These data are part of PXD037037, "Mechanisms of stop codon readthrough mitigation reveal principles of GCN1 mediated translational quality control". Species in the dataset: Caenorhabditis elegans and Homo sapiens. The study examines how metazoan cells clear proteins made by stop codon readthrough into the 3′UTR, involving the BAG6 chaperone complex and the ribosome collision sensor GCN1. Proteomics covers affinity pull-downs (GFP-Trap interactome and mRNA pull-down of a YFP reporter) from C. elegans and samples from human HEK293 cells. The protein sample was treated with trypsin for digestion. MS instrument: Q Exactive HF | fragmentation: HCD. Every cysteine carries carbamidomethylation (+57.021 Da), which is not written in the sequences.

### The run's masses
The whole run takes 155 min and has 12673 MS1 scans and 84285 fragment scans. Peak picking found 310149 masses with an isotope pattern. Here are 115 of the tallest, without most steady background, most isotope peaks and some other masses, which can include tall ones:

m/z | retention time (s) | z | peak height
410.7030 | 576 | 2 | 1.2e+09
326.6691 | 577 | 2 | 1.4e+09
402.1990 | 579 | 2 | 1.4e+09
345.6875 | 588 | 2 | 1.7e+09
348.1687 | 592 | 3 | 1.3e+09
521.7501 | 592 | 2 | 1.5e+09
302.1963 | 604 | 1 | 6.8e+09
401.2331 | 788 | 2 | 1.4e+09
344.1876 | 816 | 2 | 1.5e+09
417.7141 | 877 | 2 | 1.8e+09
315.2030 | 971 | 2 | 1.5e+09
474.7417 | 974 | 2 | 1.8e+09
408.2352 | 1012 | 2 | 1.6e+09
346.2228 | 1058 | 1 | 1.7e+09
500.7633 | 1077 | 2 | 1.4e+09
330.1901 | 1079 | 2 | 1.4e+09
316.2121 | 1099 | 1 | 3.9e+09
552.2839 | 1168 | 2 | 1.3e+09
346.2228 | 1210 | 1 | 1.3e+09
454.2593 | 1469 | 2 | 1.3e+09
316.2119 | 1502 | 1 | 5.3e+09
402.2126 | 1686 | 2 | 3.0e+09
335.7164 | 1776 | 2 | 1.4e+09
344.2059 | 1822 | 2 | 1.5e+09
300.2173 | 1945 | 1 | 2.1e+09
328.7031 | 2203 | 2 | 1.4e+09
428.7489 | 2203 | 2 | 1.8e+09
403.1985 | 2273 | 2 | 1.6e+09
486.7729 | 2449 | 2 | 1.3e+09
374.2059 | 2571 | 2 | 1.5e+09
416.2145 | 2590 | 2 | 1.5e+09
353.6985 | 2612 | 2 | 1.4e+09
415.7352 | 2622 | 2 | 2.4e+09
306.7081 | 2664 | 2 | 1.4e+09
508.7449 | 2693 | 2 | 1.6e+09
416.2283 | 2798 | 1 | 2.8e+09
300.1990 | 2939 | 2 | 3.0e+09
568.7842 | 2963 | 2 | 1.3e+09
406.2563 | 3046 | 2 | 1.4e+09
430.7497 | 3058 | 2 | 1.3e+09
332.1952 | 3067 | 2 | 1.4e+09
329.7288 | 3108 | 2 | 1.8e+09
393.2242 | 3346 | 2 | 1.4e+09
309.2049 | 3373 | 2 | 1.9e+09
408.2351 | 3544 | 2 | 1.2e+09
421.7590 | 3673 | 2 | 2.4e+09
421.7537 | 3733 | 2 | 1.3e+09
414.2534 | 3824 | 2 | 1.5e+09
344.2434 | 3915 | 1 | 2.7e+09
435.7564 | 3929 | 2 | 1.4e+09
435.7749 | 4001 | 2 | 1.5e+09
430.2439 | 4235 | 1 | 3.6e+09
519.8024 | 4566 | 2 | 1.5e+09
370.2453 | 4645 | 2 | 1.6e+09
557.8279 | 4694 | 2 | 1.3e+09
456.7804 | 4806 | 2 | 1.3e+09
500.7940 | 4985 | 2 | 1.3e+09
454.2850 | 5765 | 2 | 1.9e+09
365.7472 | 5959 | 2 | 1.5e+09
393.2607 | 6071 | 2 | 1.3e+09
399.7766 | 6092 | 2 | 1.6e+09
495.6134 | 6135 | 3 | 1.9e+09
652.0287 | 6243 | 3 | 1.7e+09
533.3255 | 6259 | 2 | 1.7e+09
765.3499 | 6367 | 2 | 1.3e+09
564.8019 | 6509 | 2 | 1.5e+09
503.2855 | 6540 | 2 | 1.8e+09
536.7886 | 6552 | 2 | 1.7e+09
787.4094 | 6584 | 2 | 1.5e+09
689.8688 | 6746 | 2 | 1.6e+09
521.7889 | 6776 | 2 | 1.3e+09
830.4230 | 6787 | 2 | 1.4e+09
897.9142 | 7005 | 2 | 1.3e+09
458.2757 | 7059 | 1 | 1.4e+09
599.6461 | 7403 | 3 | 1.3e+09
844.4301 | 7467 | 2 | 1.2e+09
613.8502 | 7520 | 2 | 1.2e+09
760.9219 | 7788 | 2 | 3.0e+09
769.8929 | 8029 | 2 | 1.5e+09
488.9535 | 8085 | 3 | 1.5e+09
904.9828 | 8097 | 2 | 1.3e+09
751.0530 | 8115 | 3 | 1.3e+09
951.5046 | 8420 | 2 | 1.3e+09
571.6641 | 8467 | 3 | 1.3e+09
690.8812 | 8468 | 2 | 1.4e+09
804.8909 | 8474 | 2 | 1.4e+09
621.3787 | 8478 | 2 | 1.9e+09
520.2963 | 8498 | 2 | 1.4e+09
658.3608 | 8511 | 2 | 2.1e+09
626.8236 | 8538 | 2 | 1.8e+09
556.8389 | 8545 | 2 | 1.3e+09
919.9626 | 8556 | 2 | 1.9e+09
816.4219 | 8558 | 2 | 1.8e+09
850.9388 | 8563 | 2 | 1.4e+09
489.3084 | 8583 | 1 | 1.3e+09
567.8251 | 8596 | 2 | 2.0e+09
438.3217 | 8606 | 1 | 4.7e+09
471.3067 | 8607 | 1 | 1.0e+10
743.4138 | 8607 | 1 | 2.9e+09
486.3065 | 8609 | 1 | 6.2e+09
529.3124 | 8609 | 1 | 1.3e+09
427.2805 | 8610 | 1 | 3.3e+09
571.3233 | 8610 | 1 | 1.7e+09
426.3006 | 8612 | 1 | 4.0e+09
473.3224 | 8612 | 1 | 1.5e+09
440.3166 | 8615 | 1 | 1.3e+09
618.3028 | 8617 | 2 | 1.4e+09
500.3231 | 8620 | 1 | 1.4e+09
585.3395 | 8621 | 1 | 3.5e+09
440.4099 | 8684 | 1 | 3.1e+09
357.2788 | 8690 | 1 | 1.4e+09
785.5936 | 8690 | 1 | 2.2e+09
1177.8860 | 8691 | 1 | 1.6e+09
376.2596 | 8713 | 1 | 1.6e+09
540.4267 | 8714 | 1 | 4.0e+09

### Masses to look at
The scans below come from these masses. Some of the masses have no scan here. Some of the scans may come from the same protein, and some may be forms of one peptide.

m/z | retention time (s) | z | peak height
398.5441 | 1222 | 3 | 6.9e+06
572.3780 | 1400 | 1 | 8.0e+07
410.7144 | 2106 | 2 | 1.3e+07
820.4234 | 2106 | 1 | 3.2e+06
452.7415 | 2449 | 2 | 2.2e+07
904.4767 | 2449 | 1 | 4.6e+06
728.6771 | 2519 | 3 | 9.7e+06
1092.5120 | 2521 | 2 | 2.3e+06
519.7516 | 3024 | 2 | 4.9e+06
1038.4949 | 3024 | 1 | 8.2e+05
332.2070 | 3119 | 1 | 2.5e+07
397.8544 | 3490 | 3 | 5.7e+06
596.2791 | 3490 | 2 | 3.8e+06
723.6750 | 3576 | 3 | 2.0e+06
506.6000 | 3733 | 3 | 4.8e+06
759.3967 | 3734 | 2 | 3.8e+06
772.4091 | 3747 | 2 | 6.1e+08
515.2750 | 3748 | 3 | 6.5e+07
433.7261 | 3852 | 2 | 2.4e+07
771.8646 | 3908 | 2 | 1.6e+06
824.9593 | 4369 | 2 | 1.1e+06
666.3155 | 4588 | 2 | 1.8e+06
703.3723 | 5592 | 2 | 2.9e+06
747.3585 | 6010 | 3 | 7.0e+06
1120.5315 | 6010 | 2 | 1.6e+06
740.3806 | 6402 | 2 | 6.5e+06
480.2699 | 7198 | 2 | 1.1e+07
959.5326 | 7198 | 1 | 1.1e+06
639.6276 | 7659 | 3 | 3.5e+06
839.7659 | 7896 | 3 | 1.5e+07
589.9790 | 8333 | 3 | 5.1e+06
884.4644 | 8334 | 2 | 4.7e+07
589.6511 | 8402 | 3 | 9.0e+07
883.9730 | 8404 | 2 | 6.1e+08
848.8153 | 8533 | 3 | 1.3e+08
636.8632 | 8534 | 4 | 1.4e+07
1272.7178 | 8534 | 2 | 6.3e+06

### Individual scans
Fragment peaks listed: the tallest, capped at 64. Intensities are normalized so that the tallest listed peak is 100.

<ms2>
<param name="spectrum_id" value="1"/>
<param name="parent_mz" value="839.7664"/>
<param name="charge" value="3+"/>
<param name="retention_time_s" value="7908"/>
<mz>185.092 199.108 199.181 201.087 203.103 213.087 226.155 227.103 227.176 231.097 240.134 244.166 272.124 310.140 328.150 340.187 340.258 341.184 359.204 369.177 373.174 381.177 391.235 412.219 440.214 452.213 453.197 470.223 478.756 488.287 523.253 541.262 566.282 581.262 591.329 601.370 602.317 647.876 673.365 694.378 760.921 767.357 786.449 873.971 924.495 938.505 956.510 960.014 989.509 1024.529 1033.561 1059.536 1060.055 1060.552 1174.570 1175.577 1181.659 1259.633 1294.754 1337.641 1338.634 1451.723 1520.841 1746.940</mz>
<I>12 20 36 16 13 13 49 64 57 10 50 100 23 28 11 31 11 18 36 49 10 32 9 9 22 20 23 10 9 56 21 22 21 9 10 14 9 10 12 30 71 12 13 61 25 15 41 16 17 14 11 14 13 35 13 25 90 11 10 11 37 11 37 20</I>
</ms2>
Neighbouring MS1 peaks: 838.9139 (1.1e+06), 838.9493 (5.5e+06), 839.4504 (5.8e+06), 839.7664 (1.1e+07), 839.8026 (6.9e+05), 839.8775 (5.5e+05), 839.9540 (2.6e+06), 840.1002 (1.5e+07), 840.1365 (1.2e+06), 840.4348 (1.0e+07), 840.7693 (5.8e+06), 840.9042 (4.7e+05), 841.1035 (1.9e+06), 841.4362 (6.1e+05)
Likeliest peptide: ETPAAEATPEPEIPKPEEIPFPK
Confidence in the match: very high
Source protein: STI1 domain-containing protein (hip-1, G5EE04)
Ion assignments:
199.11 → internal TP
201.09 → internal AE
203.10 → a2
213.09 → b2-H2O
226.16 → y2-H2O
227.10 → internal PE
231.10 → b2
240.13 → internal PAA
244.17 → y2
272.12 → internal AAE
310.14 → b3-H2O
328.15 → b3
340.19 → internal PEI
341.18 → internal TPAA
369.18 → internal PAAE
373.17 → internal AEAT
381.18 → b4-H2O
391.24 → y3
440.21 → internal PAAEA
452.21 → b5-H2O
453.20 → internal PEPE
470.22 → b5
478.76 → y8(2+)
488.29 → y4
541.26 → internal PAAEAT
566.28 → internal PEPEI
581.26 → b6-H2O
591.33 → y10(2+)
601.37 → y5
647.88 → y11(2+)
694.38 → internal PKPEEI
760.92 → y13(2+)
873.97 → y15(2+)
924.50 → y16(2+)
938.51 → y8-H2O
956.51 → y8
960.01 → y17(2+)
1024.53 → y18(2+)
1060.06 → y19(2+)
1181.66 → y10
1294.75 → y11
1520.84 → y13
1746.94 → y15

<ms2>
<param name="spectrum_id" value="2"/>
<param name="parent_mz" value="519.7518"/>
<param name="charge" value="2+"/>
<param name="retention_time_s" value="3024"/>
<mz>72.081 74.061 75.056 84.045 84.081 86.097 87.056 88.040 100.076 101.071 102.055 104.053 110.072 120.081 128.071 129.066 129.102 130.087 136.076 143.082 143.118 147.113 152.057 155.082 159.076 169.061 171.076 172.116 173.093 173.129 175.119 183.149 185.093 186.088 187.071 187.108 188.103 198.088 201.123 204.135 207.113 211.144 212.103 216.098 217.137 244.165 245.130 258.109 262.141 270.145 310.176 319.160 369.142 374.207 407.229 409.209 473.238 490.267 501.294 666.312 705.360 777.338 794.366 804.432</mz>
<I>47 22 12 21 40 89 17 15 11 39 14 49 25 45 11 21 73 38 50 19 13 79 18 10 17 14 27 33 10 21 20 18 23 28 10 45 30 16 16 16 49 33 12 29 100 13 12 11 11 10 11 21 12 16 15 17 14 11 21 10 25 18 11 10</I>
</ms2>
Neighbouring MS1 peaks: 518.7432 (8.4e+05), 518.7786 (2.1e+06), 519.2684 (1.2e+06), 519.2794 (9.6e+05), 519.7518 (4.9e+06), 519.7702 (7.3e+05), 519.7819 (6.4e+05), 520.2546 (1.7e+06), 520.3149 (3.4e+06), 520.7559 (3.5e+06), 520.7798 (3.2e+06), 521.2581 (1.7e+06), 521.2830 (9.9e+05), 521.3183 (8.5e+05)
Likeliest peptide: MLQEQFDK
Confidence in the match: very high
Source protein: SCP domain-containing protein (CELE_Y43F8C.5, Q9XWP2)
Ion assignments:
84.05 → Imm-E-H2O
84.08 → Imm-K-NH3
86.10 → Imm-L/I
88.04 → Imm-D
101.07 → Imm-Q
102.06 → Imm-E
104.05 → Imm-M
120.08 → Imm-F
129.10 → y1-H2O
130.09 → y1-NH3
147.11 → y1
217.14 → a2
245.13 → b2
262.14 → y2
409.21 → y3
666.31 → y5
777.34 → y6-NH3
794.37 → y6

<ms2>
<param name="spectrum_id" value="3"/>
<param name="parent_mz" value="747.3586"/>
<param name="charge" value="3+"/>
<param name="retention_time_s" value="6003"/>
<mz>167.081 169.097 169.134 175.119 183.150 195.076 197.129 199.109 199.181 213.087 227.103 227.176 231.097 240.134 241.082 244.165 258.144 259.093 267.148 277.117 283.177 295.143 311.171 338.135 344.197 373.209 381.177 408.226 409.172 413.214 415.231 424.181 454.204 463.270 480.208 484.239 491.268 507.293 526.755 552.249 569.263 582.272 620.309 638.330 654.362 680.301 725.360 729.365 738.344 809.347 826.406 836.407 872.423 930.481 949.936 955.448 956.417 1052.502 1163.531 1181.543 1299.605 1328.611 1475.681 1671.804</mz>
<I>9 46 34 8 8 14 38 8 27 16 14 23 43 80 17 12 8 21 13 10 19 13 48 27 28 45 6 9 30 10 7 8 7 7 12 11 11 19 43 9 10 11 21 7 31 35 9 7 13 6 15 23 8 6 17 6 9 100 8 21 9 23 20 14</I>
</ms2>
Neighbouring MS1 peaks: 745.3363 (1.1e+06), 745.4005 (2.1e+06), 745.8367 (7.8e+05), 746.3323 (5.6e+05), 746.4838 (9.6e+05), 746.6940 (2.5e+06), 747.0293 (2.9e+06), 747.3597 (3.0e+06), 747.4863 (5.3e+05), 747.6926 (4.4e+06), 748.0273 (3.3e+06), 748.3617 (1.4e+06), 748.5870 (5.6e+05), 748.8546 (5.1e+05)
Likeliest peptide: EEPAAAPVFFEPETSHQPEK
Confidence in the match: very high
Source protein: Prion-like (glutamine/asparagine-rich) domain bearing protein pqn-59 (pqn-59, O61708)
Ion assignments:
169.10 → internal PA
169.13 → internal PV-CO
197.13 → internal PV
199.11 → internal EP-CO
227.10 → internal EP
231.10 → a2
240.13 → internal PAA
241.08 → b2-H2O
258.14 → y2-H2O
259.09 → b2
267.15 → internal FF-CO
277.12 → internal FE
295.14 → internal FF
311.17 → internal PAAA
338.14 → b3-H2O
344.20 → internal PVF
373.21 → y3
408.23 → internal PAAAP
409.17 → b4-H2O
415.23 → internal APVF
454.20 → internal TSHQ
480.21 → b5-H2O
484.24 → y4-NH3
491.27 → internal PVFF
507.29 → internal PAAAPV
526.76 → y9(2+)
569.26 → b6
582.27 → y10-H2O(2+)
620.31 → internal PVFFE
638.33 → y5
680.30 → internal PETSHQ
725.36 → y6
738.34 → y12(2+)
826.41 → y7
836.41 → y14(2+)
955.45 → y8
1052.50 → y9
1163.53 → y10-H2O
1181.54 → y10
1328.61 → y11
1475.68 → y12
1671.80 → y14

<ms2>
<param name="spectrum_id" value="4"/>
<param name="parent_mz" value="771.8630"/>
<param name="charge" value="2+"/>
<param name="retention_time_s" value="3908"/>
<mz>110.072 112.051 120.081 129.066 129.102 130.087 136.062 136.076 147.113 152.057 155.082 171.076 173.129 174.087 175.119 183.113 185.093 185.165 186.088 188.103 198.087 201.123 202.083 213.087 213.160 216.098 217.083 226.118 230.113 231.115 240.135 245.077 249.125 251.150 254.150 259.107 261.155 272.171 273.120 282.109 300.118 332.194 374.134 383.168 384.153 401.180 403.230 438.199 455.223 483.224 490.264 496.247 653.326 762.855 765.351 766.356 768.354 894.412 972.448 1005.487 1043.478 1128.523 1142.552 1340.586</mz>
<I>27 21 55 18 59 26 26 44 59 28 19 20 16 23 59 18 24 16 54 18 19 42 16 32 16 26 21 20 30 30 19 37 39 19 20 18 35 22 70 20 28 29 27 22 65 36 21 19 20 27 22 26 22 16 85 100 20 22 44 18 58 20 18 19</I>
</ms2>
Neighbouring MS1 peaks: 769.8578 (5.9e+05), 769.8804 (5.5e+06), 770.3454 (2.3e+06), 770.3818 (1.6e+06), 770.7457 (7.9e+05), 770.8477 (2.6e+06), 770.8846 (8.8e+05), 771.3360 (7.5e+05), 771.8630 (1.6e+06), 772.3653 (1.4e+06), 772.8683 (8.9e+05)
Likeliest peptide: QSGQVAGFDYSAANK
Confidence in the match: very high
Source protein: Probable cytochrome c 2.2 (cyc-2.2, Q23240)
Ion assignments:
120.08 → Imm-F
129.10 → y1-H2O
130.09 → y1-NH3
136.08 → Imm-Y
147.11 → y1
188.10 → a2
198.09 → b2-H2O
216.10 → b2
230.11 → internal SAA
261.16 → y2
273.12 → b3
332.19 → y3
383.17 → b4-H2O
384.15 → b4-NH3
401.18 → b4
403.23 → y4
483.22 → b5-NH3
490.26 → y5
653.33 → y6
762.86 → prec-H2O(2+)
768.35 → y7
972.45 → y9
1043.48 → y10
1142.55 → y11

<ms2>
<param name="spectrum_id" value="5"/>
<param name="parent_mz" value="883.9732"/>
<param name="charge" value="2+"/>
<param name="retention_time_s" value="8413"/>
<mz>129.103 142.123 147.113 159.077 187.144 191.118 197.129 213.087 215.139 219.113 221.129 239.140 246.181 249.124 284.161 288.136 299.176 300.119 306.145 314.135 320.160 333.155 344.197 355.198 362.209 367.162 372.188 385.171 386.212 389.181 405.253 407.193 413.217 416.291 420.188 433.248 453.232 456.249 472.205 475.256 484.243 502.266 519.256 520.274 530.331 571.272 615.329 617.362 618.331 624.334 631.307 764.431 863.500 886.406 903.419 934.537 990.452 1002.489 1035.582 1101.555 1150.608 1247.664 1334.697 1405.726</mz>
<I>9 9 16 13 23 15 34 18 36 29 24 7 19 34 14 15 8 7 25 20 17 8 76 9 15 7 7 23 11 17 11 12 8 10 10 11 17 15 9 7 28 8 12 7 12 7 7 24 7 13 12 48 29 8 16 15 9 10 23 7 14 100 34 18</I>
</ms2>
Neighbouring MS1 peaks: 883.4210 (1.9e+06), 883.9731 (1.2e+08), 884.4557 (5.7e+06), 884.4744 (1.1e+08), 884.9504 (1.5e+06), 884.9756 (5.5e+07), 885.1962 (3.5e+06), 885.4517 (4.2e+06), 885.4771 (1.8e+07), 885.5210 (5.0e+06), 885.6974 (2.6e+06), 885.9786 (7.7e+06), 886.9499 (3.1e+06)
Likeliest peptide: LTFASPDTAVFSNAVVK
Confidence in the match: very high
Source protein: ATP synthase subunit delta, mitochondrial (F58F12.1, Q09544)
Ion assignments:
129.10 → y1-H2O
147.11 → y1
159.08 → internal AS
187.14 → a2
191.12 → internal FA-CO
197.13 → b2-H2O
213.09 → internal PD
215.14 → b2
219.11 → internal FA
221.13 → internal TF-CO
246.18 → y2
249.12 → internal TF
288.14 → internal FAS-H2O
300.12 → internal SPD
306.15 → internal FAS
314.14 → internal PDT
320.16 → internal TFA
344.20 → b3-H2O
362.21 → b3
372.19 → internal SNAV
385.17 → internal PDTA
405.25 → a4
407.19 → internal TFAS
416.29 → y4
420.19 → internal FSNA
433.25 → b4
484.24 → internal PDTAV
502.27 → b5-H2O
520.27 → b5
530.33 → y5
615.33 → y12-H2O(2+)
617.36 → y6
624.33 → y12(2+)
631.31 → internal PDTAVF
764.43 → y7
863.50 → y8
934.54 → y9
1035.58 → y10
1150.61 → y11
1247.66 → y12
1334.70 → y13
1405.73 → y14

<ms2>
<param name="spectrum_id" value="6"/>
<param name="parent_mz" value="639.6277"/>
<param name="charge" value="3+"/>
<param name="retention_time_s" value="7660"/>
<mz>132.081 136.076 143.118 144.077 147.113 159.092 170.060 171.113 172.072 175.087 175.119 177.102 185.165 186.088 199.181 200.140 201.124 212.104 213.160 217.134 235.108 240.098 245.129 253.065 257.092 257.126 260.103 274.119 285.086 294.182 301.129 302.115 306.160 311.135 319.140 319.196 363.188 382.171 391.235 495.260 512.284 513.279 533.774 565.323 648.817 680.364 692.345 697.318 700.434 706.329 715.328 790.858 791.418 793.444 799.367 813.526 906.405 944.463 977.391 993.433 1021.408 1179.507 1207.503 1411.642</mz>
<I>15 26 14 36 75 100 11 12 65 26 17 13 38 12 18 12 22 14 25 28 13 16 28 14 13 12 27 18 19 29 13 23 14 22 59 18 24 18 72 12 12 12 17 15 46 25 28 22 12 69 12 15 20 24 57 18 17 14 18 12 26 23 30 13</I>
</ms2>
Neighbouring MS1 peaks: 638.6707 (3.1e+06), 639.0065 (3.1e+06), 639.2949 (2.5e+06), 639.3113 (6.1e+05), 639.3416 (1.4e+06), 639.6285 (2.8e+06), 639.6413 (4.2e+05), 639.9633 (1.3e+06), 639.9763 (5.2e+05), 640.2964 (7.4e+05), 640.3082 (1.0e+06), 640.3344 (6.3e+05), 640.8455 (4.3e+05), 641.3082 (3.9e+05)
Likeliest peptide: NGFWDTEEREGGFPFK at M+1
Confidence in the match: very high
Source protein: Galectin (lec-4, Q9GNP5)
Ion assignments:
144.08 → a2
147.11 → y1
159.09 → Imm-W
172.07 → b2
217.13 → internal FP-CO
245.13 → internal FP
294.18 → y2
301.13 → b3-H2O
302.12 → b3-NH3
319.14 → b3
391.24 → y3
533.77 → y9(2+)
648.82 → y11(2+)
697.32 → y12-H2O(2+)
706.33 → y12(2+)
790.86 → y13-NH3(2+)
799.37 → y13(2+)
1411.64 → y12

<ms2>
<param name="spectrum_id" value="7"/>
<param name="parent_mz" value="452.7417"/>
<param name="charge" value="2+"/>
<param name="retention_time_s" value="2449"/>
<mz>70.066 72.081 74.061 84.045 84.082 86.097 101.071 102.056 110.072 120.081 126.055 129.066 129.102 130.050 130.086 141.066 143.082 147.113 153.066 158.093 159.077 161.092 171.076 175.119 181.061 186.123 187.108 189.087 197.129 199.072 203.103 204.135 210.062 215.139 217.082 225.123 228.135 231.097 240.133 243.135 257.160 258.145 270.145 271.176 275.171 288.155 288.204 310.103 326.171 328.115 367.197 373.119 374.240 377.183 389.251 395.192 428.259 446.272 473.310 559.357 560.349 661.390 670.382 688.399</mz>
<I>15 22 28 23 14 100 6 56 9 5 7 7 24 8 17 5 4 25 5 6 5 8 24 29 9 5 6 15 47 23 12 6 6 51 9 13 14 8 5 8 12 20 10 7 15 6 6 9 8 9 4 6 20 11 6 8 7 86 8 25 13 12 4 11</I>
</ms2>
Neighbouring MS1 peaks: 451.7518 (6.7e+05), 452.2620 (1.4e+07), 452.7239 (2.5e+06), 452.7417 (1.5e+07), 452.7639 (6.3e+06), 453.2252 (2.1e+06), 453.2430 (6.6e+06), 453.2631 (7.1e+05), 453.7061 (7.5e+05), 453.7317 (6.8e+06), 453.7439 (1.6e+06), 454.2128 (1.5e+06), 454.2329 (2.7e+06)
Likeliest peptide: ESEIGTLR
Confidence in the match: very high
Source protein: Nematode cuticle collagen N-terminal domain-containing protein (col-42, Q8I4C0)
Ion assignments:
74.06 → Imm-T
84.05 → Imm-E-H2O
86.10 → Imm-L/I
102.06 → a1
158.09 → y1-NH3
175.12 → y1
189.09 → a2
199.07 → b2-H2O
217.08 → b2
271.18 → y2-NH3
288.20 → y2
328.12 → b3-H2O
389.25 → y3
428.26 → y4-H2O
446.27 → y4
559.36 → y5
688.40 → y6

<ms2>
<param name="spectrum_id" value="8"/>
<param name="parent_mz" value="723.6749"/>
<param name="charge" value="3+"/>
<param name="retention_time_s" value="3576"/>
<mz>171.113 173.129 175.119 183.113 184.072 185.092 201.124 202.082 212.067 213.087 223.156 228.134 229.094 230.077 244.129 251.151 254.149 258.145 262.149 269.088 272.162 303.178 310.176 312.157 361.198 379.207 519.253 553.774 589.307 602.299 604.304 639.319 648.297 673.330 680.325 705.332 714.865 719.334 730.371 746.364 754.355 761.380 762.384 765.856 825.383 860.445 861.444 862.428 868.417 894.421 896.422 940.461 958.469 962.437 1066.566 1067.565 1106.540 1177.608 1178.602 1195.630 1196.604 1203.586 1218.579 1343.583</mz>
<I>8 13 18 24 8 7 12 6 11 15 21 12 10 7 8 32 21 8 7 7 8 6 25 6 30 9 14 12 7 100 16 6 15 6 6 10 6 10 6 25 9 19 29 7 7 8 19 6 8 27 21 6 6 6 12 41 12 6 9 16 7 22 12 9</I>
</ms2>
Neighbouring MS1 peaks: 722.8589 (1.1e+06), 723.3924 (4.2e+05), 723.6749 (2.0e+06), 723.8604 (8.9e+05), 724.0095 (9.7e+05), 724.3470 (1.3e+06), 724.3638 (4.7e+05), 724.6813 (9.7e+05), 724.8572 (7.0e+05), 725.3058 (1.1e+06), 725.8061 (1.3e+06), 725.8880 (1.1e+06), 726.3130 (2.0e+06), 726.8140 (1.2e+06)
Likeliest peptide: RPAAAGN(+0.98)DAAPDVTDPSQMQR
Confidence in the match: low
Source protein: Mitochondrial import receptor subunit TOM20 homolog (tomm-20, Q19766), if the peptide is right
Ion assignments:
175.12 → y1
303.18 → y2
379.21 → b4-NH3
639.32 → b7
746.36 → y6
754.36 → b8
765.86 → y14(2+)
825.38 → b9
896.42 → b10
962.44 → y8

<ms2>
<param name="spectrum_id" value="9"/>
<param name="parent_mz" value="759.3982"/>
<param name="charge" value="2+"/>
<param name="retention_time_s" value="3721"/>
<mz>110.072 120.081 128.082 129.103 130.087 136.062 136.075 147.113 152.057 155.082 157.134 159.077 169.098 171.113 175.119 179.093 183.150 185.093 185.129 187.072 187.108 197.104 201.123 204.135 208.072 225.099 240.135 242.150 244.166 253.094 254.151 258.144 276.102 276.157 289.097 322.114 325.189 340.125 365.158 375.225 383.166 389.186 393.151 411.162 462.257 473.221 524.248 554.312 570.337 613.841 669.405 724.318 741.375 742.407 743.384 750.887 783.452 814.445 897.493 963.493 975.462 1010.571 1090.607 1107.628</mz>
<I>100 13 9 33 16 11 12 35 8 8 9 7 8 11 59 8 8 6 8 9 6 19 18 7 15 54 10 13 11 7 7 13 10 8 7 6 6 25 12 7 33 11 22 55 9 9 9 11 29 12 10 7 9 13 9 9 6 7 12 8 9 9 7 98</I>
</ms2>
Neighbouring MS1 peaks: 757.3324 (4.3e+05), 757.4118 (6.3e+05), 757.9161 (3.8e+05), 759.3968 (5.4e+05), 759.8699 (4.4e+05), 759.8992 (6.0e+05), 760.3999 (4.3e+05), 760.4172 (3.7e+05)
Likeliest peptide: DASHPLNNVPAGAVR
Confidence in the match: very high
Source protein: Eukaryotic translation initiation factor 2A (eif-2A, Q19052)
Ion assignments:
110.07 → Imm-H
159.08 → a2
169.10 → internal PA
171.11 → internal AV
175.12 → y1
187.07 → b2
197.10 → internal SH-CO
225.10 → internal SH
325.19 → internal PLN
383.17 → a4
393.15 → b4-H2O
411.16 → b4
554.31 → y11(2+)
570.34 → y6
669.41 → y7
750.89 → prec-NH3(2+)
783.45 → y8
897.49 → y9
1010.57 → y10
1090.61 → y11-NH3
1107.63 → y11

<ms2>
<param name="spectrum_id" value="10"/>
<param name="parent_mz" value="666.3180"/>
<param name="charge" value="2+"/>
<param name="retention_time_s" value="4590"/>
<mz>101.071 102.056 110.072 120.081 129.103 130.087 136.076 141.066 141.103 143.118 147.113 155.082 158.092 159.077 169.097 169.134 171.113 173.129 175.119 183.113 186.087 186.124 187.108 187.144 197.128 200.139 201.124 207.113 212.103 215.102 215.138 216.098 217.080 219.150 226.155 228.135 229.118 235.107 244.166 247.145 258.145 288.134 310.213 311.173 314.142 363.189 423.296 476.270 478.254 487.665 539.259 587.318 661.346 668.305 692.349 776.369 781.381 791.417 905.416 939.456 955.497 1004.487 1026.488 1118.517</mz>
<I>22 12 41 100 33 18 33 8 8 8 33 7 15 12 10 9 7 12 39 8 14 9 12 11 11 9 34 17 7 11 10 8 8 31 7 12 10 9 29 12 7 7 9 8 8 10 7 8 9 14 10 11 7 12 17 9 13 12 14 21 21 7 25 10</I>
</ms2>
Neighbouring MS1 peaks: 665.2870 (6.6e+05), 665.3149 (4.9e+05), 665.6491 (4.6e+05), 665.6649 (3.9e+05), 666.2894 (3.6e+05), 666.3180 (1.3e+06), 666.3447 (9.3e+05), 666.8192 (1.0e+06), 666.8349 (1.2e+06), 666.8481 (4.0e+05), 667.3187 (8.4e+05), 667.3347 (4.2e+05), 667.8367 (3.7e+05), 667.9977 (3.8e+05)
Likeliest peptide: ASFSGTLENYSR
Confidence in the match: very high
Source protein: BAR domain-containing protein (CELE_T28H11.7, Q23061)
Ion assignments:
102.06 → Imm-E
120.08 → Imm-F
136.08 → Imm-Y
141.07 → b2-H2O
158.09 → y1-NH3
159.08 → b2
175.12 → y1
288.13 → b3-H2O
539.26 → y4
668.31 → y5
781.38 → y6
939.46 → y8
1026.49 → y9
Probable co-eluting peptide: ITNVEDCVLNR (2+), giving b2 215.14, y5 661.35, y6 776.37, y7 905.42, y8 1004.49

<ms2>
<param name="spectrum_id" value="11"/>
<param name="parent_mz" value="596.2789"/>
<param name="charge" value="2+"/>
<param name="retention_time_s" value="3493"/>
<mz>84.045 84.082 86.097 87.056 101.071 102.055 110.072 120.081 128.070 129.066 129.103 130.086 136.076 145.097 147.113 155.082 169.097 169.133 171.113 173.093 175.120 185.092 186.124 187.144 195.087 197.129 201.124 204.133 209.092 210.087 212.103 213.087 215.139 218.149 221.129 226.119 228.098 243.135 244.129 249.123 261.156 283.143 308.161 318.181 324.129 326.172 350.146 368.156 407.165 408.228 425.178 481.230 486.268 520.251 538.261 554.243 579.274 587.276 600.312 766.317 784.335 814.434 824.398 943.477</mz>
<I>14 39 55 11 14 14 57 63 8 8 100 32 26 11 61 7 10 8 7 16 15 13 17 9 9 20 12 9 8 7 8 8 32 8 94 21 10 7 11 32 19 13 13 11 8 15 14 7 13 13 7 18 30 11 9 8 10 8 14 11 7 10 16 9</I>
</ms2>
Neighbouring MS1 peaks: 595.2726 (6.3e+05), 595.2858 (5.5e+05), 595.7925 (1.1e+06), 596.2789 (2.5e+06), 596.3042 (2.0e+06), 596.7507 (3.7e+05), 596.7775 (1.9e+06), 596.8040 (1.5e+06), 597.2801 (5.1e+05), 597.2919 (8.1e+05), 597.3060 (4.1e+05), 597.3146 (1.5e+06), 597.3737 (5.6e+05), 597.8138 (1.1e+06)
Likeliest peptide: ETHGLMDFNK
Confidence in the match: very high
Source protein: Prion-like (glutamine/asparagine-rich) domain bearing protein pqn-59 (pqn-59, O61708)
Ion assignments:
84.05 → Imm-E-H2O
84.08 → Imm-K-NH3
86.10 → Imm-L/I
87.06 → Imm-N
102.06 → a1
110.07 → Imm-H
120.08 → Imm-F
129.10 → y1-H2O
130.09 → y1-NH3
147.11 → y1
213.09 → b2-H2O
244.13 → y2-NH3
261.16 → y2
350.15 → b3-H2O
368.16 → b3
407.17 → b4-H2O
408.23 → y3
425.18 → b4
481.23 → y8(2+)
520.25 → b5-H2O
538.26 → b5
587.28 → prec-H2O(2+)
766.32 → b7-H2O
784.34 → b7
824.40 → y7

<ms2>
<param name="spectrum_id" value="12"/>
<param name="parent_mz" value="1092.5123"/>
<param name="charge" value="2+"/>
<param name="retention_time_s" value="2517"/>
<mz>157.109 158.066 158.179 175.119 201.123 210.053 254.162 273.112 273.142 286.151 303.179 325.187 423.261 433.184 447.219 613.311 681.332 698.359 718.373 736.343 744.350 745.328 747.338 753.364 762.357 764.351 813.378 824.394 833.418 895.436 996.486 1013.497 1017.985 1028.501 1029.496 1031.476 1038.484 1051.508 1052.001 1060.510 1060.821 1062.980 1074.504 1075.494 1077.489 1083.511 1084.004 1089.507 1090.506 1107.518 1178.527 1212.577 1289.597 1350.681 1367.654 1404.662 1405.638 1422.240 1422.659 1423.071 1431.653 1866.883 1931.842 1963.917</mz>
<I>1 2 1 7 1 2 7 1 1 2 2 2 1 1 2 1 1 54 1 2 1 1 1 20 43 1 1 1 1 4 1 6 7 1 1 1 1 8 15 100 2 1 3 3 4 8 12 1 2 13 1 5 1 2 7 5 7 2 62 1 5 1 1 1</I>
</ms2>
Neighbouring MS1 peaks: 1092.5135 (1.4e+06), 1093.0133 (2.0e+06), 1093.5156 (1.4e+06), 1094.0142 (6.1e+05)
Likeliest peptide: RPAAAGNDAAPDVTDPSQM(+15.99)QR
Confidence in the match: high
Source protein: Mitochondrial import receptor subunit TOM20 homolog (tomm-20, Q19766)
Ion assignments:
157.11 → y1-H2O
175.12 → y1
201.12 → internal VT
254.16 → b2
286.15 → y2-NH3
303.18 → y2
433.18 → y3-NH3
698.36 → y6-CH4SO
736.34 → b8-NH3
744.35 → y6-H2O
745.33 → y6-NH3
753.36 → b8
762.36 → y6
824.39 → b9
895.44 → b10
1013.50 → y9-CH4SO
1060.51 → prec-CH4SO(2+)
1077.49 → y9
1083.51 → prec-H2O(2+)
1084.00 → prec-NH3(2+)
1089.51 → b12-H2O
1090.51 → b12-H2O iso1
1107.52 → b12
1367.65 → y13-CH4SO
1404.66 → b15-H2O
1405.64 → b15-NH3
1422.66 → b15
1431.65 → y13
1963.92 → y20-CH4SO

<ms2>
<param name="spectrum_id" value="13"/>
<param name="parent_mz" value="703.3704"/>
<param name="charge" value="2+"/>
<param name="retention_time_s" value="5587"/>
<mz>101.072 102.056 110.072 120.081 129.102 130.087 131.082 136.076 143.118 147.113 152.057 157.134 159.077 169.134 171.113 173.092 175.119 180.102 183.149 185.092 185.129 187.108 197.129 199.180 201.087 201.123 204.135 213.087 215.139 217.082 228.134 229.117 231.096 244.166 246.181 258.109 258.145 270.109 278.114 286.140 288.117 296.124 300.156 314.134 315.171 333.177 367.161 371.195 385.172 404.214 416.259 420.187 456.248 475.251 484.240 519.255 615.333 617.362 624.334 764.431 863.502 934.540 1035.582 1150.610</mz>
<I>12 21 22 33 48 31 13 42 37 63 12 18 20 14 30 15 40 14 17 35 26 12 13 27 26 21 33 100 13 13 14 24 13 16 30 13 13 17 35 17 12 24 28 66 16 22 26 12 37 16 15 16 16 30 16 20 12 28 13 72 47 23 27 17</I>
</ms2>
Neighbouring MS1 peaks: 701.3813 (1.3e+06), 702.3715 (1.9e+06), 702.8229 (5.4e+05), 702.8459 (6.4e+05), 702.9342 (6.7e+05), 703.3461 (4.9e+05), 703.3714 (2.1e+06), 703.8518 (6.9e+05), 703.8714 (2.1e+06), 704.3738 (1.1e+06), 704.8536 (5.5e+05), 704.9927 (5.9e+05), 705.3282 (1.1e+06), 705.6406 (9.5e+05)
Against scan 5, the neutral mass is about 361.21 Da lighter. The peaks in common include scan 5's y2, y6, y7, y8, y9, y10, y11 and y12(2+).
Likeliest peptide: ASPDTAVFSNAVVK
Confidence in the match: very high
Source protein: ATP synthase subunit delta, mitochondrial (F58F12.1, Q09544)
Ion assignments:
120.08 → Imm-F
129.10 → y1-H2O
130.09 → y1-NH3
131.08 → a2
147.11 → y1
159.08 → b2
228.13 → a3
246.18 → y2
270.11 → internal DTA-H2O
288.12 → internal DTA
296.12 → internal PDT-H2O
314.13 → internal PDT
385.17 → internal PDTA
420.19 → internal FSNA
484.24 → internal PDTAV
615.33 → y12-H2O(2+)
617.36 → y6
624.33 → y12(2+)
764.43 → y7
863.50 → y8
934.54 → y9
1035.58 → y10
1150.61 → y11

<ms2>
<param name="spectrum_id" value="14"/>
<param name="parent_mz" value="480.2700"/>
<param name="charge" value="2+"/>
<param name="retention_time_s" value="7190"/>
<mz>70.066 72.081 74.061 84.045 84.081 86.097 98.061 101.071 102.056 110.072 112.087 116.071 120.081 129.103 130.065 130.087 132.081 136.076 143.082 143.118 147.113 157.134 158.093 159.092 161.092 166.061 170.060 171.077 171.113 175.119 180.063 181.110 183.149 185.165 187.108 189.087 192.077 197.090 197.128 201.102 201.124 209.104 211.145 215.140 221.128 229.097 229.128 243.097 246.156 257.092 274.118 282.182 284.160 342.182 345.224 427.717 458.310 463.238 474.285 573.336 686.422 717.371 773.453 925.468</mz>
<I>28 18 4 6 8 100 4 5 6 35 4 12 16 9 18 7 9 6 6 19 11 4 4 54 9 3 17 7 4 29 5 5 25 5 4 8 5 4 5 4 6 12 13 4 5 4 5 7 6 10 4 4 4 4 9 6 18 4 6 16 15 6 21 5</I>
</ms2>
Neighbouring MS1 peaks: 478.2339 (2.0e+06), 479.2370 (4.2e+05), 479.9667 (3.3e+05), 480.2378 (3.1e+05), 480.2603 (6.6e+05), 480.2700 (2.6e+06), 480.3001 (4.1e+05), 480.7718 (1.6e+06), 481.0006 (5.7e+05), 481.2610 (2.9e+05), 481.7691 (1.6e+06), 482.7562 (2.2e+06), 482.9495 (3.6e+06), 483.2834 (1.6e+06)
Likeliest peptide: WSLDLVAR
Confidence in the match: very high
Source protein: Galectin (lec-4, Q9GNP5)
Ion assignments:
72.08 → Imm-V
86.10 → Imm-L/I
112.09 → Imm-R-NH3
143.12 → internal VA-CO
158.09 → y1-NH3
159.09 → Imm-W
171.11 → internal VA
175.12 → y1
201.12 → internal SL
229.13 → y2-NH3
246.16 → y2
274.12 → b2
345.22 → y3
458.31 → y4
573.34 → y5
686.42 → y6
773.45 → y7

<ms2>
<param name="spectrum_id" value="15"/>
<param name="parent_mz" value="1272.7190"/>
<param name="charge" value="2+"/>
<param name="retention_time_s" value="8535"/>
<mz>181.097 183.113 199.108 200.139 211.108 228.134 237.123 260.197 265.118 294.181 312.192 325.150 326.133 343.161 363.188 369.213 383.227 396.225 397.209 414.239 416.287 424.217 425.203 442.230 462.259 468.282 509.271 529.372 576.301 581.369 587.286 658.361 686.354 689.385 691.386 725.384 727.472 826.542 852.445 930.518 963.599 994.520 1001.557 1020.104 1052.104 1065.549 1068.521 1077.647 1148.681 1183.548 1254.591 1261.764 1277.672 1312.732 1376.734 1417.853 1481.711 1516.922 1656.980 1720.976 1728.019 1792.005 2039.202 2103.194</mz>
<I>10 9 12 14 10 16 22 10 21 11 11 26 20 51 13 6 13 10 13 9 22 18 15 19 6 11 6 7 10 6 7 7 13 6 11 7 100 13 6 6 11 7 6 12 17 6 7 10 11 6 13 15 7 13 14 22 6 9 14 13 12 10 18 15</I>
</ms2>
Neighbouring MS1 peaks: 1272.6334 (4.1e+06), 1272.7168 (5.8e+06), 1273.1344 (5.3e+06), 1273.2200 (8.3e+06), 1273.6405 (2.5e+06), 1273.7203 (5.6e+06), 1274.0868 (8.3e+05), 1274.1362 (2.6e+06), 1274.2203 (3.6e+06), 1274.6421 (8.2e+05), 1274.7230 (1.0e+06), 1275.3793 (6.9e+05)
Likeliest peptide: QVDVPTLAGM(+15.99)VGVLANHVPTIGVLK
Confidence in the match: very high
Source protein: ATP synthase subunit delta, mitochondrial (F58F12.1, Q09544)
Ion assignments:
181.10 → internal PT-H2O
199.11 → internal PT
200.14 → a2
211.11 → b2-NH3
228.13 → b2
260.20 → y2
294.18 → internal PTL-H2O
312.19 → internal PTL
325.15 → b3-H2O
326.13 → b3-NH3
343.16 → b3
369.21 → internal PTIG
383.23 → internal PTLA
416.29 → y4
424.22 → b4-H2O
425.20 → b4-NH3
442.23 → b4
468.28 → internal PTIGV
529.37 → y5
581.37 → internal PTIGVL
587.29 → internal PTLAGM(+15.99)
727.47 → y7
826.54 → y8
963.60 → y9
1020.10 → y21-CH4SO(2+)
1052.10 → y21(2+)
1077.65 → y10
1148.68 → y11
1261.76 → y12
1417.85 → y14
1516.92 → y15
1656.98 → y17-CH4SO
1720.98 → y17
1728.02 → y18-CH4SO
1792.01 → y18
2039.20 → y21-CH4SO
2103.19 → y21

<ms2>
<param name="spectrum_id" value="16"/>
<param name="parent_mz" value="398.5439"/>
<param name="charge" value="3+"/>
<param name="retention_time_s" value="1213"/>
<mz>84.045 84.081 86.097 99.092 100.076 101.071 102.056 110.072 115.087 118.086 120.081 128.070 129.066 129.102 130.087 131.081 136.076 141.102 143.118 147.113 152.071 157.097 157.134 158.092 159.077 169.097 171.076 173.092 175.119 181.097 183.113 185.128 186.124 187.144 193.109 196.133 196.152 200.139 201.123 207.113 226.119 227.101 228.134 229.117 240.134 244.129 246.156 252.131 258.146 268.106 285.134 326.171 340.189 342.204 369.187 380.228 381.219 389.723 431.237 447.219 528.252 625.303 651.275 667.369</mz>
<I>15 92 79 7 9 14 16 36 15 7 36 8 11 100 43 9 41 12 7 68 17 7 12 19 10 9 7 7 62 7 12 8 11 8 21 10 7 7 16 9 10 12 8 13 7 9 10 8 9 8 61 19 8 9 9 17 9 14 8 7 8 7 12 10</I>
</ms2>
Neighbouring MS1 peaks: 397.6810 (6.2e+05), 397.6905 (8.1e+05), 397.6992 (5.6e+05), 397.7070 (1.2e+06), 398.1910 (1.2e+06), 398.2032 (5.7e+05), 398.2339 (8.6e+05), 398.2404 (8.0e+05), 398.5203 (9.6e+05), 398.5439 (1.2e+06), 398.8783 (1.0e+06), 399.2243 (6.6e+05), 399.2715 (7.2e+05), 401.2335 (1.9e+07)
Likeliest peptide: unknown

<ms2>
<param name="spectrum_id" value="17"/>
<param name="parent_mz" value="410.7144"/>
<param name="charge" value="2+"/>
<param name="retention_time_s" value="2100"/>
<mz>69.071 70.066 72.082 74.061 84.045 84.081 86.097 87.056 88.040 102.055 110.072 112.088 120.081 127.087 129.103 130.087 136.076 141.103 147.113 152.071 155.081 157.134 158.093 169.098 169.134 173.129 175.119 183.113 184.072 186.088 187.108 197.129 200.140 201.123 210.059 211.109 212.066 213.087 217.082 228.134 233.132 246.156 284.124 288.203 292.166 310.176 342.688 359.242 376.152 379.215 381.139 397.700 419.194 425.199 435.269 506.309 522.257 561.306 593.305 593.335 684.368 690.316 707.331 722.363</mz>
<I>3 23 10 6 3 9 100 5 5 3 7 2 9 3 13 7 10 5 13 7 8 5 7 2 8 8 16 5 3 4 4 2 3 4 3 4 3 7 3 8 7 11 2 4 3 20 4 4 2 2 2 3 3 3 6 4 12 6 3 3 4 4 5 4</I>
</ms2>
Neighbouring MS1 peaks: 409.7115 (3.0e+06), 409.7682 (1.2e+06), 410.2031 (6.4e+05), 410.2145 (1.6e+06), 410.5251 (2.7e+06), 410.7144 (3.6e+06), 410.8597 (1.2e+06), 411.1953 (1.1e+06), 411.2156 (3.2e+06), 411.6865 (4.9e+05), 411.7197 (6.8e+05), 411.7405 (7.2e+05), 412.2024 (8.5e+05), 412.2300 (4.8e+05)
Likeliest peptide: INAPDYK
Confidence in the match: very high
Source protein: Mitochondrial import receptor subunit TOM20 homolog (tomm-20, Q19766)
Ion assignments:
70.07 → Imm-P
84.08 → Imm-K-NH3
86.10 → Imm-L/I
87.06 → Imm-N
88.04 → Imm-D
129.10 → y1-H2O
130.09 → y1-NH3
136.08 → Imm-Y
141.10 → internal AP-CO
147.11 → y1
158.09 → internal NA-CO
169.10 → internal AP
186.09 → internal NA
200.14 → a2
211.11 → b2-NH3
213.09 → internal PD
228.13 → b2
284.12 → internal APD
292.17 → y2-H2O
310.18 → y2
376.15 → internal PDY
425.20 → y3
522.26 → y4
690.32 → y6-NH3
707.33 → y6

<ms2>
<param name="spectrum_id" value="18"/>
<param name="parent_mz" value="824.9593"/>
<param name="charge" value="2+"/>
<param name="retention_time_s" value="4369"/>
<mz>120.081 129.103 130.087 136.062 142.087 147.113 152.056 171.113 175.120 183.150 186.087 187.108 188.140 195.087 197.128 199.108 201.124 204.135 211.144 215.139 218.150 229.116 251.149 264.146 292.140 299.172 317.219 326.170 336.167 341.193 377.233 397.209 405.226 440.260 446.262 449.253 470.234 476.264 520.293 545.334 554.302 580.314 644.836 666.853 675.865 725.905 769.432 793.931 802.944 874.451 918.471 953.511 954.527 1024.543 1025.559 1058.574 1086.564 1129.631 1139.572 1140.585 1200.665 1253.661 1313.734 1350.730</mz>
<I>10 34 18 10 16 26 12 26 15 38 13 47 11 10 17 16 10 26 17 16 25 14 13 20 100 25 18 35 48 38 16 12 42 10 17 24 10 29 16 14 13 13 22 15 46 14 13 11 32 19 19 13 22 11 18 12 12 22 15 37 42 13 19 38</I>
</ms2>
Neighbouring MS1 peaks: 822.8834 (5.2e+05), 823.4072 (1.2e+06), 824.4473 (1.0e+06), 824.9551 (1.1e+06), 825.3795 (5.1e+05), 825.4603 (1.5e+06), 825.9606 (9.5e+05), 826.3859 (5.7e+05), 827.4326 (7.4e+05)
Likeliest peptide: unidentified

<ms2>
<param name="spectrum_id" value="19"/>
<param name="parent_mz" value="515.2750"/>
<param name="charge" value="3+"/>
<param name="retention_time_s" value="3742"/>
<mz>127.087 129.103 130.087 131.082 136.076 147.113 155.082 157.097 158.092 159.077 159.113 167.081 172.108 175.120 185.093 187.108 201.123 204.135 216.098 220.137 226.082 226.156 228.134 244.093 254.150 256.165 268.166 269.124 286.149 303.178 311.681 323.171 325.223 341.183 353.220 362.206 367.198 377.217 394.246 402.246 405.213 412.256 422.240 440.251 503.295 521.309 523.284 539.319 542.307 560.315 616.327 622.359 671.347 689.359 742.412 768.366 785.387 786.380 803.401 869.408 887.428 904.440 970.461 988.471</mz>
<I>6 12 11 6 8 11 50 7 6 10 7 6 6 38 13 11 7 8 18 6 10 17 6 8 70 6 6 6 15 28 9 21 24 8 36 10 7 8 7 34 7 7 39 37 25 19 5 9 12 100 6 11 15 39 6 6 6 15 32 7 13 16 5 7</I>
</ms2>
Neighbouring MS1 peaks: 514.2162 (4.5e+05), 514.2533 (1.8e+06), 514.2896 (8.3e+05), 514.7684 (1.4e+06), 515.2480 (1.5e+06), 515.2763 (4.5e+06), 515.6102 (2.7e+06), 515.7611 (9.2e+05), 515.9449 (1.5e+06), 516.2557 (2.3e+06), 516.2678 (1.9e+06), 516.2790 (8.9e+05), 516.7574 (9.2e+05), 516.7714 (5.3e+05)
Likeliest peptide: PGVVSVTTNEGTVQR
Confidence in the match: very high
Source protein: ATP synthase subunit delta, mitochondrial (F58F12.1, Q09544)
Ion assignments:
127.09 → a2
129.10 → internal GV-CO
131.08 → internal GT-CO
155.08 → b2
157.10 → internal GV
158.09 → y1-NH3
159.08 → internal GT
159.11 → internal VS-CO
175.12 → y1
187.11 → internal VS
201.12 → internal VT
216.10 → internal TN
226.08 → internal NE-H2O
226.16 → a3
228.13 → internal VQ
244.09 → internal NE
254.15 → b3
256.17 → internal GVV
286.15 → y2-NH3
303.18 → y2
325.22 → a4
353.22 → b4
402.25 → y3
412.26 → a5
422.24 → b5-H2O
440.25 → b5
503.30 → y4
521.31 → b6-H2O
539.32 → b6
542.31 → y5-H2O
560.32 → y5
622.36 → b7-H2O
671.35 → y6-H2O
689.36 → y6
785.39 → y7-H2O
786.38 → y7-NH3
803.40 → y7
887.43 → y8-NH3
988.47 → y9-NH3

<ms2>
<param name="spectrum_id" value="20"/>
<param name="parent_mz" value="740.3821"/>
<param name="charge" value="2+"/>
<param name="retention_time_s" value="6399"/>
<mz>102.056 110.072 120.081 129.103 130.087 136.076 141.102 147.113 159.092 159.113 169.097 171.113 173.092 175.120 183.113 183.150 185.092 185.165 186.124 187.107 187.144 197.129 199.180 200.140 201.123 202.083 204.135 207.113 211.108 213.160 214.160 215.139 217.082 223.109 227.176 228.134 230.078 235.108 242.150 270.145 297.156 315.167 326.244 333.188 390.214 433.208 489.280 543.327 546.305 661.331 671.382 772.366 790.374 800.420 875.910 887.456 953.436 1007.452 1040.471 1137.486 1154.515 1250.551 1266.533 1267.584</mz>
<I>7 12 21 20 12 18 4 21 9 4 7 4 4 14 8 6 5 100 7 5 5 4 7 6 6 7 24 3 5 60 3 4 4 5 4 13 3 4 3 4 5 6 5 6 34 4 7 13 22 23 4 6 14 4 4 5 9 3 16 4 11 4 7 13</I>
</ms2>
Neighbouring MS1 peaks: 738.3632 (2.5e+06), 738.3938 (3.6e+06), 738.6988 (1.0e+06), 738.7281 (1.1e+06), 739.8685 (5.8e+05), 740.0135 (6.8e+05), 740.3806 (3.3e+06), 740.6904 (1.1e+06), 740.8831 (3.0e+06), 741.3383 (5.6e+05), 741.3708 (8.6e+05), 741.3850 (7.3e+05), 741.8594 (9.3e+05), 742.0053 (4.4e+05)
Likeliest peptide: VILNSYEN(+0.98)GVWGK
Confidence in the match: very high
Source protein: Galectin (lec-4, Q9GNP5)
Ion assignments:
102.06 → Imm-E
129.10 → y1-H2O
130.09 → y1-NH3
136.08 → Imm-Y
147.11 → y1
159.09 → Imm-W
185.17 → a2
186.12 → y2-H2O
187.11 → y2-NH3
199.18 → internal IL-CO
200.14 → internal LN-CO
202.08 → internal NS
204.14 → y2
213.16 → b2
227.18 → internal IL
228.13 → internal LN
297.16 → internal LNS-H2O
315.17 → internal LNS
326.24 → b3
390.21 → y3
489.28 → y4
546.31 → y5
661.33 → y6
772.37 → y7-H2O
790.37 → y7
953.44 → y8
1040.47 → y9
1137.49 → y10-NH3
1154.52 → y10

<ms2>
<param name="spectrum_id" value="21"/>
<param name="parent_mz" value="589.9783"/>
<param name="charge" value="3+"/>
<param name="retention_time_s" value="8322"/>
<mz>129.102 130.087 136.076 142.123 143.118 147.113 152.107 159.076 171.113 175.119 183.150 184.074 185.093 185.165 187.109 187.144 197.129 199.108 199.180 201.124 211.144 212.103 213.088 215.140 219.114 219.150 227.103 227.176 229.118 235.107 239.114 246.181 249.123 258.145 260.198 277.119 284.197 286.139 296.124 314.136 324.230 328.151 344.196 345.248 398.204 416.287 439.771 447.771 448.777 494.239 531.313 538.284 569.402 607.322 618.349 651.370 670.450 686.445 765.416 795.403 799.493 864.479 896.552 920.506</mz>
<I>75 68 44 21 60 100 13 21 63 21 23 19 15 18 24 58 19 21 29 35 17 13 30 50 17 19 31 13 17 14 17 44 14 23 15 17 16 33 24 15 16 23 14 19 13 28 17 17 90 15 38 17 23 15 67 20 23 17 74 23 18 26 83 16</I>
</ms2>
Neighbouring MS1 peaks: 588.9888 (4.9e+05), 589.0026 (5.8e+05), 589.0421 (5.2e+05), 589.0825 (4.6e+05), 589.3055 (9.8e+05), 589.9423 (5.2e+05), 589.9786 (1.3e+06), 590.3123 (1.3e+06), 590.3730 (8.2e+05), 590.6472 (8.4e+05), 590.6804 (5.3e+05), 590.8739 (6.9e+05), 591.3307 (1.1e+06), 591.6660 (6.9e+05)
Relative to scan 5, this peptide measures about 0.98 Da heavier. The peaks in common include scan 5's b2, y1, y2 and y4. Shifted by that mass: that scan's y5 to 531.31, y6 to 618.35, y7 to 765.42, y8 to 864.48.
Likeliest peptide: LTFASPDTAVFSN(+0.98)AVVK
Confidence in the match: very high
Source protein: ATP synthase subunit delta, mitochondrial (F58F12.1, Q09544)
Ion assignments:
129.10 → y1-H2O
130.09 → y1-NH3
147.11 → y1
187.14 → a2
197.13 → b2-H2O
215.14 → b2
246.18 → y2
286.14 → internal N(+0.98)AV
296.12 → internal PDT-H2O
314.14 → internal PDT
344.20 → b3-H2O
345.25 → y3
416.29 → y4
531.31 → y5
618.35 → y6
765.42 → y7
864.48 → y8

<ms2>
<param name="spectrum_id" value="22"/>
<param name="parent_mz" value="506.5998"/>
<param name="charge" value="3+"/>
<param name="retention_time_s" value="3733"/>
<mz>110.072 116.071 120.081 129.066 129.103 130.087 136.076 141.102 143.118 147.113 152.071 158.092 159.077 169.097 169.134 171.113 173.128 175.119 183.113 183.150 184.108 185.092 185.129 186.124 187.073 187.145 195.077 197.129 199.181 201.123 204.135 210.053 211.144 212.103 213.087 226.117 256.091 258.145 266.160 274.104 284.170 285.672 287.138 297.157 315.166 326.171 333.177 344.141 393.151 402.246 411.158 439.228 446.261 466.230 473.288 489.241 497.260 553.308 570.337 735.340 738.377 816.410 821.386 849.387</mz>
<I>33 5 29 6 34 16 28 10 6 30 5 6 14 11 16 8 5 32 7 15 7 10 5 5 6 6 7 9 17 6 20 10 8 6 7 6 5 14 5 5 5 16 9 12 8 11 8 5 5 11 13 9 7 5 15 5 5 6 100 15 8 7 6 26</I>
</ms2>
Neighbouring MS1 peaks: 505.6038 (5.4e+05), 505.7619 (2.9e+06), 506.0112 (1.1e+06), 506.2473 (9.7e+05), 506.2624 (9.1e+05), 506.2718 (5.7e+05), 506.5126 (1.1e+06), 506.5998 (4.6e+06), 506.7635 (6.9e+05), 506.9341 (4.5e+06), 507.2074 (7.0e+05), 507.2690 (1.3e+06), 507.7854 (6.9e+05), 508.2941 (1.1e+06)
The same neutral mass as scan 9, at another charge and at about the same time. Shared peaks include scan 9's b2, b4, y1 and y6.
Likeliest peptide: DASHPLNNVPAGAVR
Confidence in the match: very high
Source protein: Eukaryotic translation initiation factor 2A (eif-2A, Q19052)
Ion assignments:
110.07 → Imm-H
158.09 → y1-NH3
159.08 → a2
175.12 → y1
187.07 → b2
226.12 → internal PAG
256.09 → b3-H2O
274.10 → b3
285.67 → y6(2+)
297.16 → internal PAGA
393.15 → b4-H2O
402.25 → y4
411.16 → b4
439.23 → internal PLNN
473.29 → y5
553.31 → y6-NH3
570.34 → y6
735.34 → b7
821.39 → a8
849.39 → b8

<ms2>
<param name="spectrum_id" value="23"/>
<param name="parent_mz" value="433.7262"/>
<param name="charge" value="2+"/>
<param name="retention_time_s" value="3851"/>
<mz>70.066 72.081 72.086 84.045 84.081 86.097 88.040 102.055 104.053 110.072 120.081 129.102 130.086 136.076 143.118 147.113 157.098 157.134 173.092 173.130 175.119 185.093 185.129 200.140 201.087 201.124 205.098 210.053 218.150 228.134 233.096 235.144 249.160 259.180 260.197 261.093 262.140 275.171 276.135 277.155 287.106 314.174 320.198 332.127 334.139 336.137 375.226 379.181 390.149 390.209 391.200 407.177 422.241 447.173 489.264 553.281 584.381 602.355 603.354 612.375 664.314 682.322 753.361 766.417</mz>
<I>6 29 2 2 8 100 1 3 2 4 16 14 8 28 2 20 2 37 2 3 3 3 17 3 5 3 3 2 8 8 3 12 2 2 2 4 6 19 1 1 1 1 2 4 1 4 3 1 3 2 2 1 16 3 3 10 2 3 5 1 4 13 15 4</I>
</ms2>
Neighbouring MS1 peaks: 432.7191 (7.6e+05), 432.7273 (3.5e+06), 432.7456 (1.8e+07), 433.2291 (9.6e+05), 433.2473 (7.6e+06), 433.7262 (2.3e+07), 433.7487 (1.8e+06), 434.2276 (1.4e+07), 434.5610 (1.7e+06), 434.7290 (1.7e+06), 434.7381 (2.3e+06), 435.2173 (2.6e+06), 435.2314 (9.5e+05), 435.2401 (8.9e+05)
Likeliest peptide: LAEMFGAK
Confidence in the match: very high
Source protein: Mitochondrial import receptor subunit TOM20 homolog (tomm-20, Q19766)
Ion assignments:
84.05 → Imm-E-H2O
84.08 → Imm-K-NH3
86.10 → Imm-L/I
102.06 → Imm-E
104.05 → Imm-M
120.08 → Imm-F
129.10 → y1-H2O
130.09 → y1-NH3
147.11 → y1
157.13 → a2
173.09 → internal AE-CO
185.13 → b2
200.14 → y2-H2O
201.09 → internal AE
201.12 → y2-NH3
205.10 → internal FG
218.15 → y2
233.10 → internal EM-CO
261.09 → internal EM
275.17 → y3
276.14 → internal FGA
314.17 → b3
332.13 → internal AEM
336.14 → internal MFG
407.18 → internal MFGA
422.24 → y4
553.28 → y5
664.31 → y6-H2O
682.32 → y6
753.36 → y7

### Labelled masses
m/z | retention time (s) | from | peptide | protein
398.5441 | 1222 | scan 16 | unassigned | -
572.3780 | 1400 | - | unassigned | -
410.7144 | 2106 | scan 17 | INAPDYK | tomm-20
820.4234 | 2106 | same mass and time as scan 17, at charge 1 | INAPDYK | tomm-20
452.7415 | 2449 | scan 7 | ESEIGTLR | col-42
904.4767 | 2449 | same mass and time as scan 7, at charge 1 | ESEIGTLR | col-42
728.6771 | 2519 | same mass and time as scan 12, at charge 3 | RPAAAGNDAAPDVTDPSQM(+15.99)QR | tomm-20
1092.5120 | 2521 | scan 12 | RPAAAGNDAAPDVTDPSQM(+15.99)QR | tomm-20
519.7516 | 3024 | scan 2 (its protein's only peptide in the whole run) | MLQEQFDK | SCP domain-containing protein (Q9XWP2) (rests on one peptide)
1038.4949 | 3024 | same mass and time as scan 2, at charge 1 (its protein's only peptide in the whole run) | MLQEQFDK | SCP domain-containing protein (Q9XWP2) (rests on one peptide)
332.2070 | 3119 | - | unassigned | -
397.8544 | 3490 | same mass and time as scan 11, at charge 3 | ETHGLMDFNK | pqn-59
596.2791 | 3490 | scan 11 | ETHGLMDFNK | pqn-59
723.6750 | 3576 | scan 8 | RPAAAGN(+0.98)DAAPDVTDPSQMQR (only a guess) | tomm-20, if the peptide is right
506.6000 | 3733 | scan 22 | DASHPLNNVPAGAVR | eif-2A
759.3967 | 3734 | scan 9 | DASHPLNNVPAGAVR | eif-2A
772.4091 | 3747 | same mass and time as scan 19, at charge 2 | PGVVSVTTNEGTVQR | F58F12.1
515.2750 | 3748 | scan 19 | PGVVSVTTNEGTVQR | F58F12.1
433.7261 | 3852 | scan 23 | LAEMFGAK | tomm-20
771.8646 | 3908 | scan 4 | QSGQVAGFDYSAANK | cyc-2.2
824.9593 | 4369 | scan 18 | unassigned | -
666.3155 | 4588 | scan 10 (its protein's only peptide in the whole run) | ASFSGTLENYSR | BAR domain-containing protein (Q23061) (rests on one peptide)
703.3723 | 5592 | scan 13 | ASPDTAVFSNAVVK | F58F12.1
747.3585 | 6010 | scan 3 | EEPAAAPVFFEPETSHQPEK | pqn-59
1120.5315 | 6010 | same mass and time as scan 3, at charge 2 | EEPAAAPVFFEPETSHQPEK | pqn-59
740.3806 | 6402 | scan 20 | VILNSYEN(+0.98)GVWGK | lec-4
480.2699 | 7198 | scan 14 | WSLDLVAR | lec-4
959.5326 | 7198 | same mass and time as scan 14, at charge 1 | WSLDLVAR | lec-4
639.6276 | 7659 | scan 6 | NGFWDTEEREGGFPFK at M+1 | lec-4
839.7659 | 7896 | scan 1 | ETPAAEATPEPEIPKPEEIPFPK | hip-1
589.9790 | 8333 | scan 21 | LTFASPDTAVFSN(+0.98)AVVK | F58F12.1
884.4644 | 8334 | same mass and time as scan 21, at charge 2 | LTFASPDTAVFSN(+0.98)AVVK | F58F12.1
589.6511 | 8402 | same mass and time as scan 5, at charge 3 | LTFASPDTAVFSNAVVK | F58F12.1
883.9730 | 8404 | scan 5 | LTFASPDTAVFSNAVVK | F58F12.1
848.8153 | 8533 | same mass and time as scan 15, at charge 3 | QVDVPTLAGM(+15.99)VGVLANHVPTIGVLK | F58F12.1
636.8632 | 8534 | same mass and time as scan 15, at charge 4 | QVDVPTLAGM(+15.99)VGVLANHVPTIGVLK | F58F12.1
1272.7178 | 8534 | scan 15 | QVDVPTLAGM(+15.99)VGVLANHVPTIGVLK | F58F12.1

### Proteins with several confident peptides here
- Scans 3 and 11: 2 peptides of Prion-like (glutamine/asparagine-rich) domain bearing protein pqn-59 (pqn-59, O61708). These scans cover residues 268-287 and 587-596 of its 712 residues.
- Scans 5, 13, 15, 19 and 21: 4 peptides of ATP synthase subunit delta, mitochondrial (F58F12.1, Q09544). These scans cover residues 33-89 of its 163 residues.
- Scans 6, 14 and 20: 3 peptides of Galectin (lec-4, Q9GNP5). These scans cover residues 71-83, 180-187 and 211-226 of its 283 residues.
- Scans 12, 17 and 23: 3 peptides of Mitochondrial import receptor subunit TOM20 homolog (tomm-20, Q19766). These scans cover residues 36-42, 62-82 and 147-154 of its 188 residues. Scan 8 may belong here too.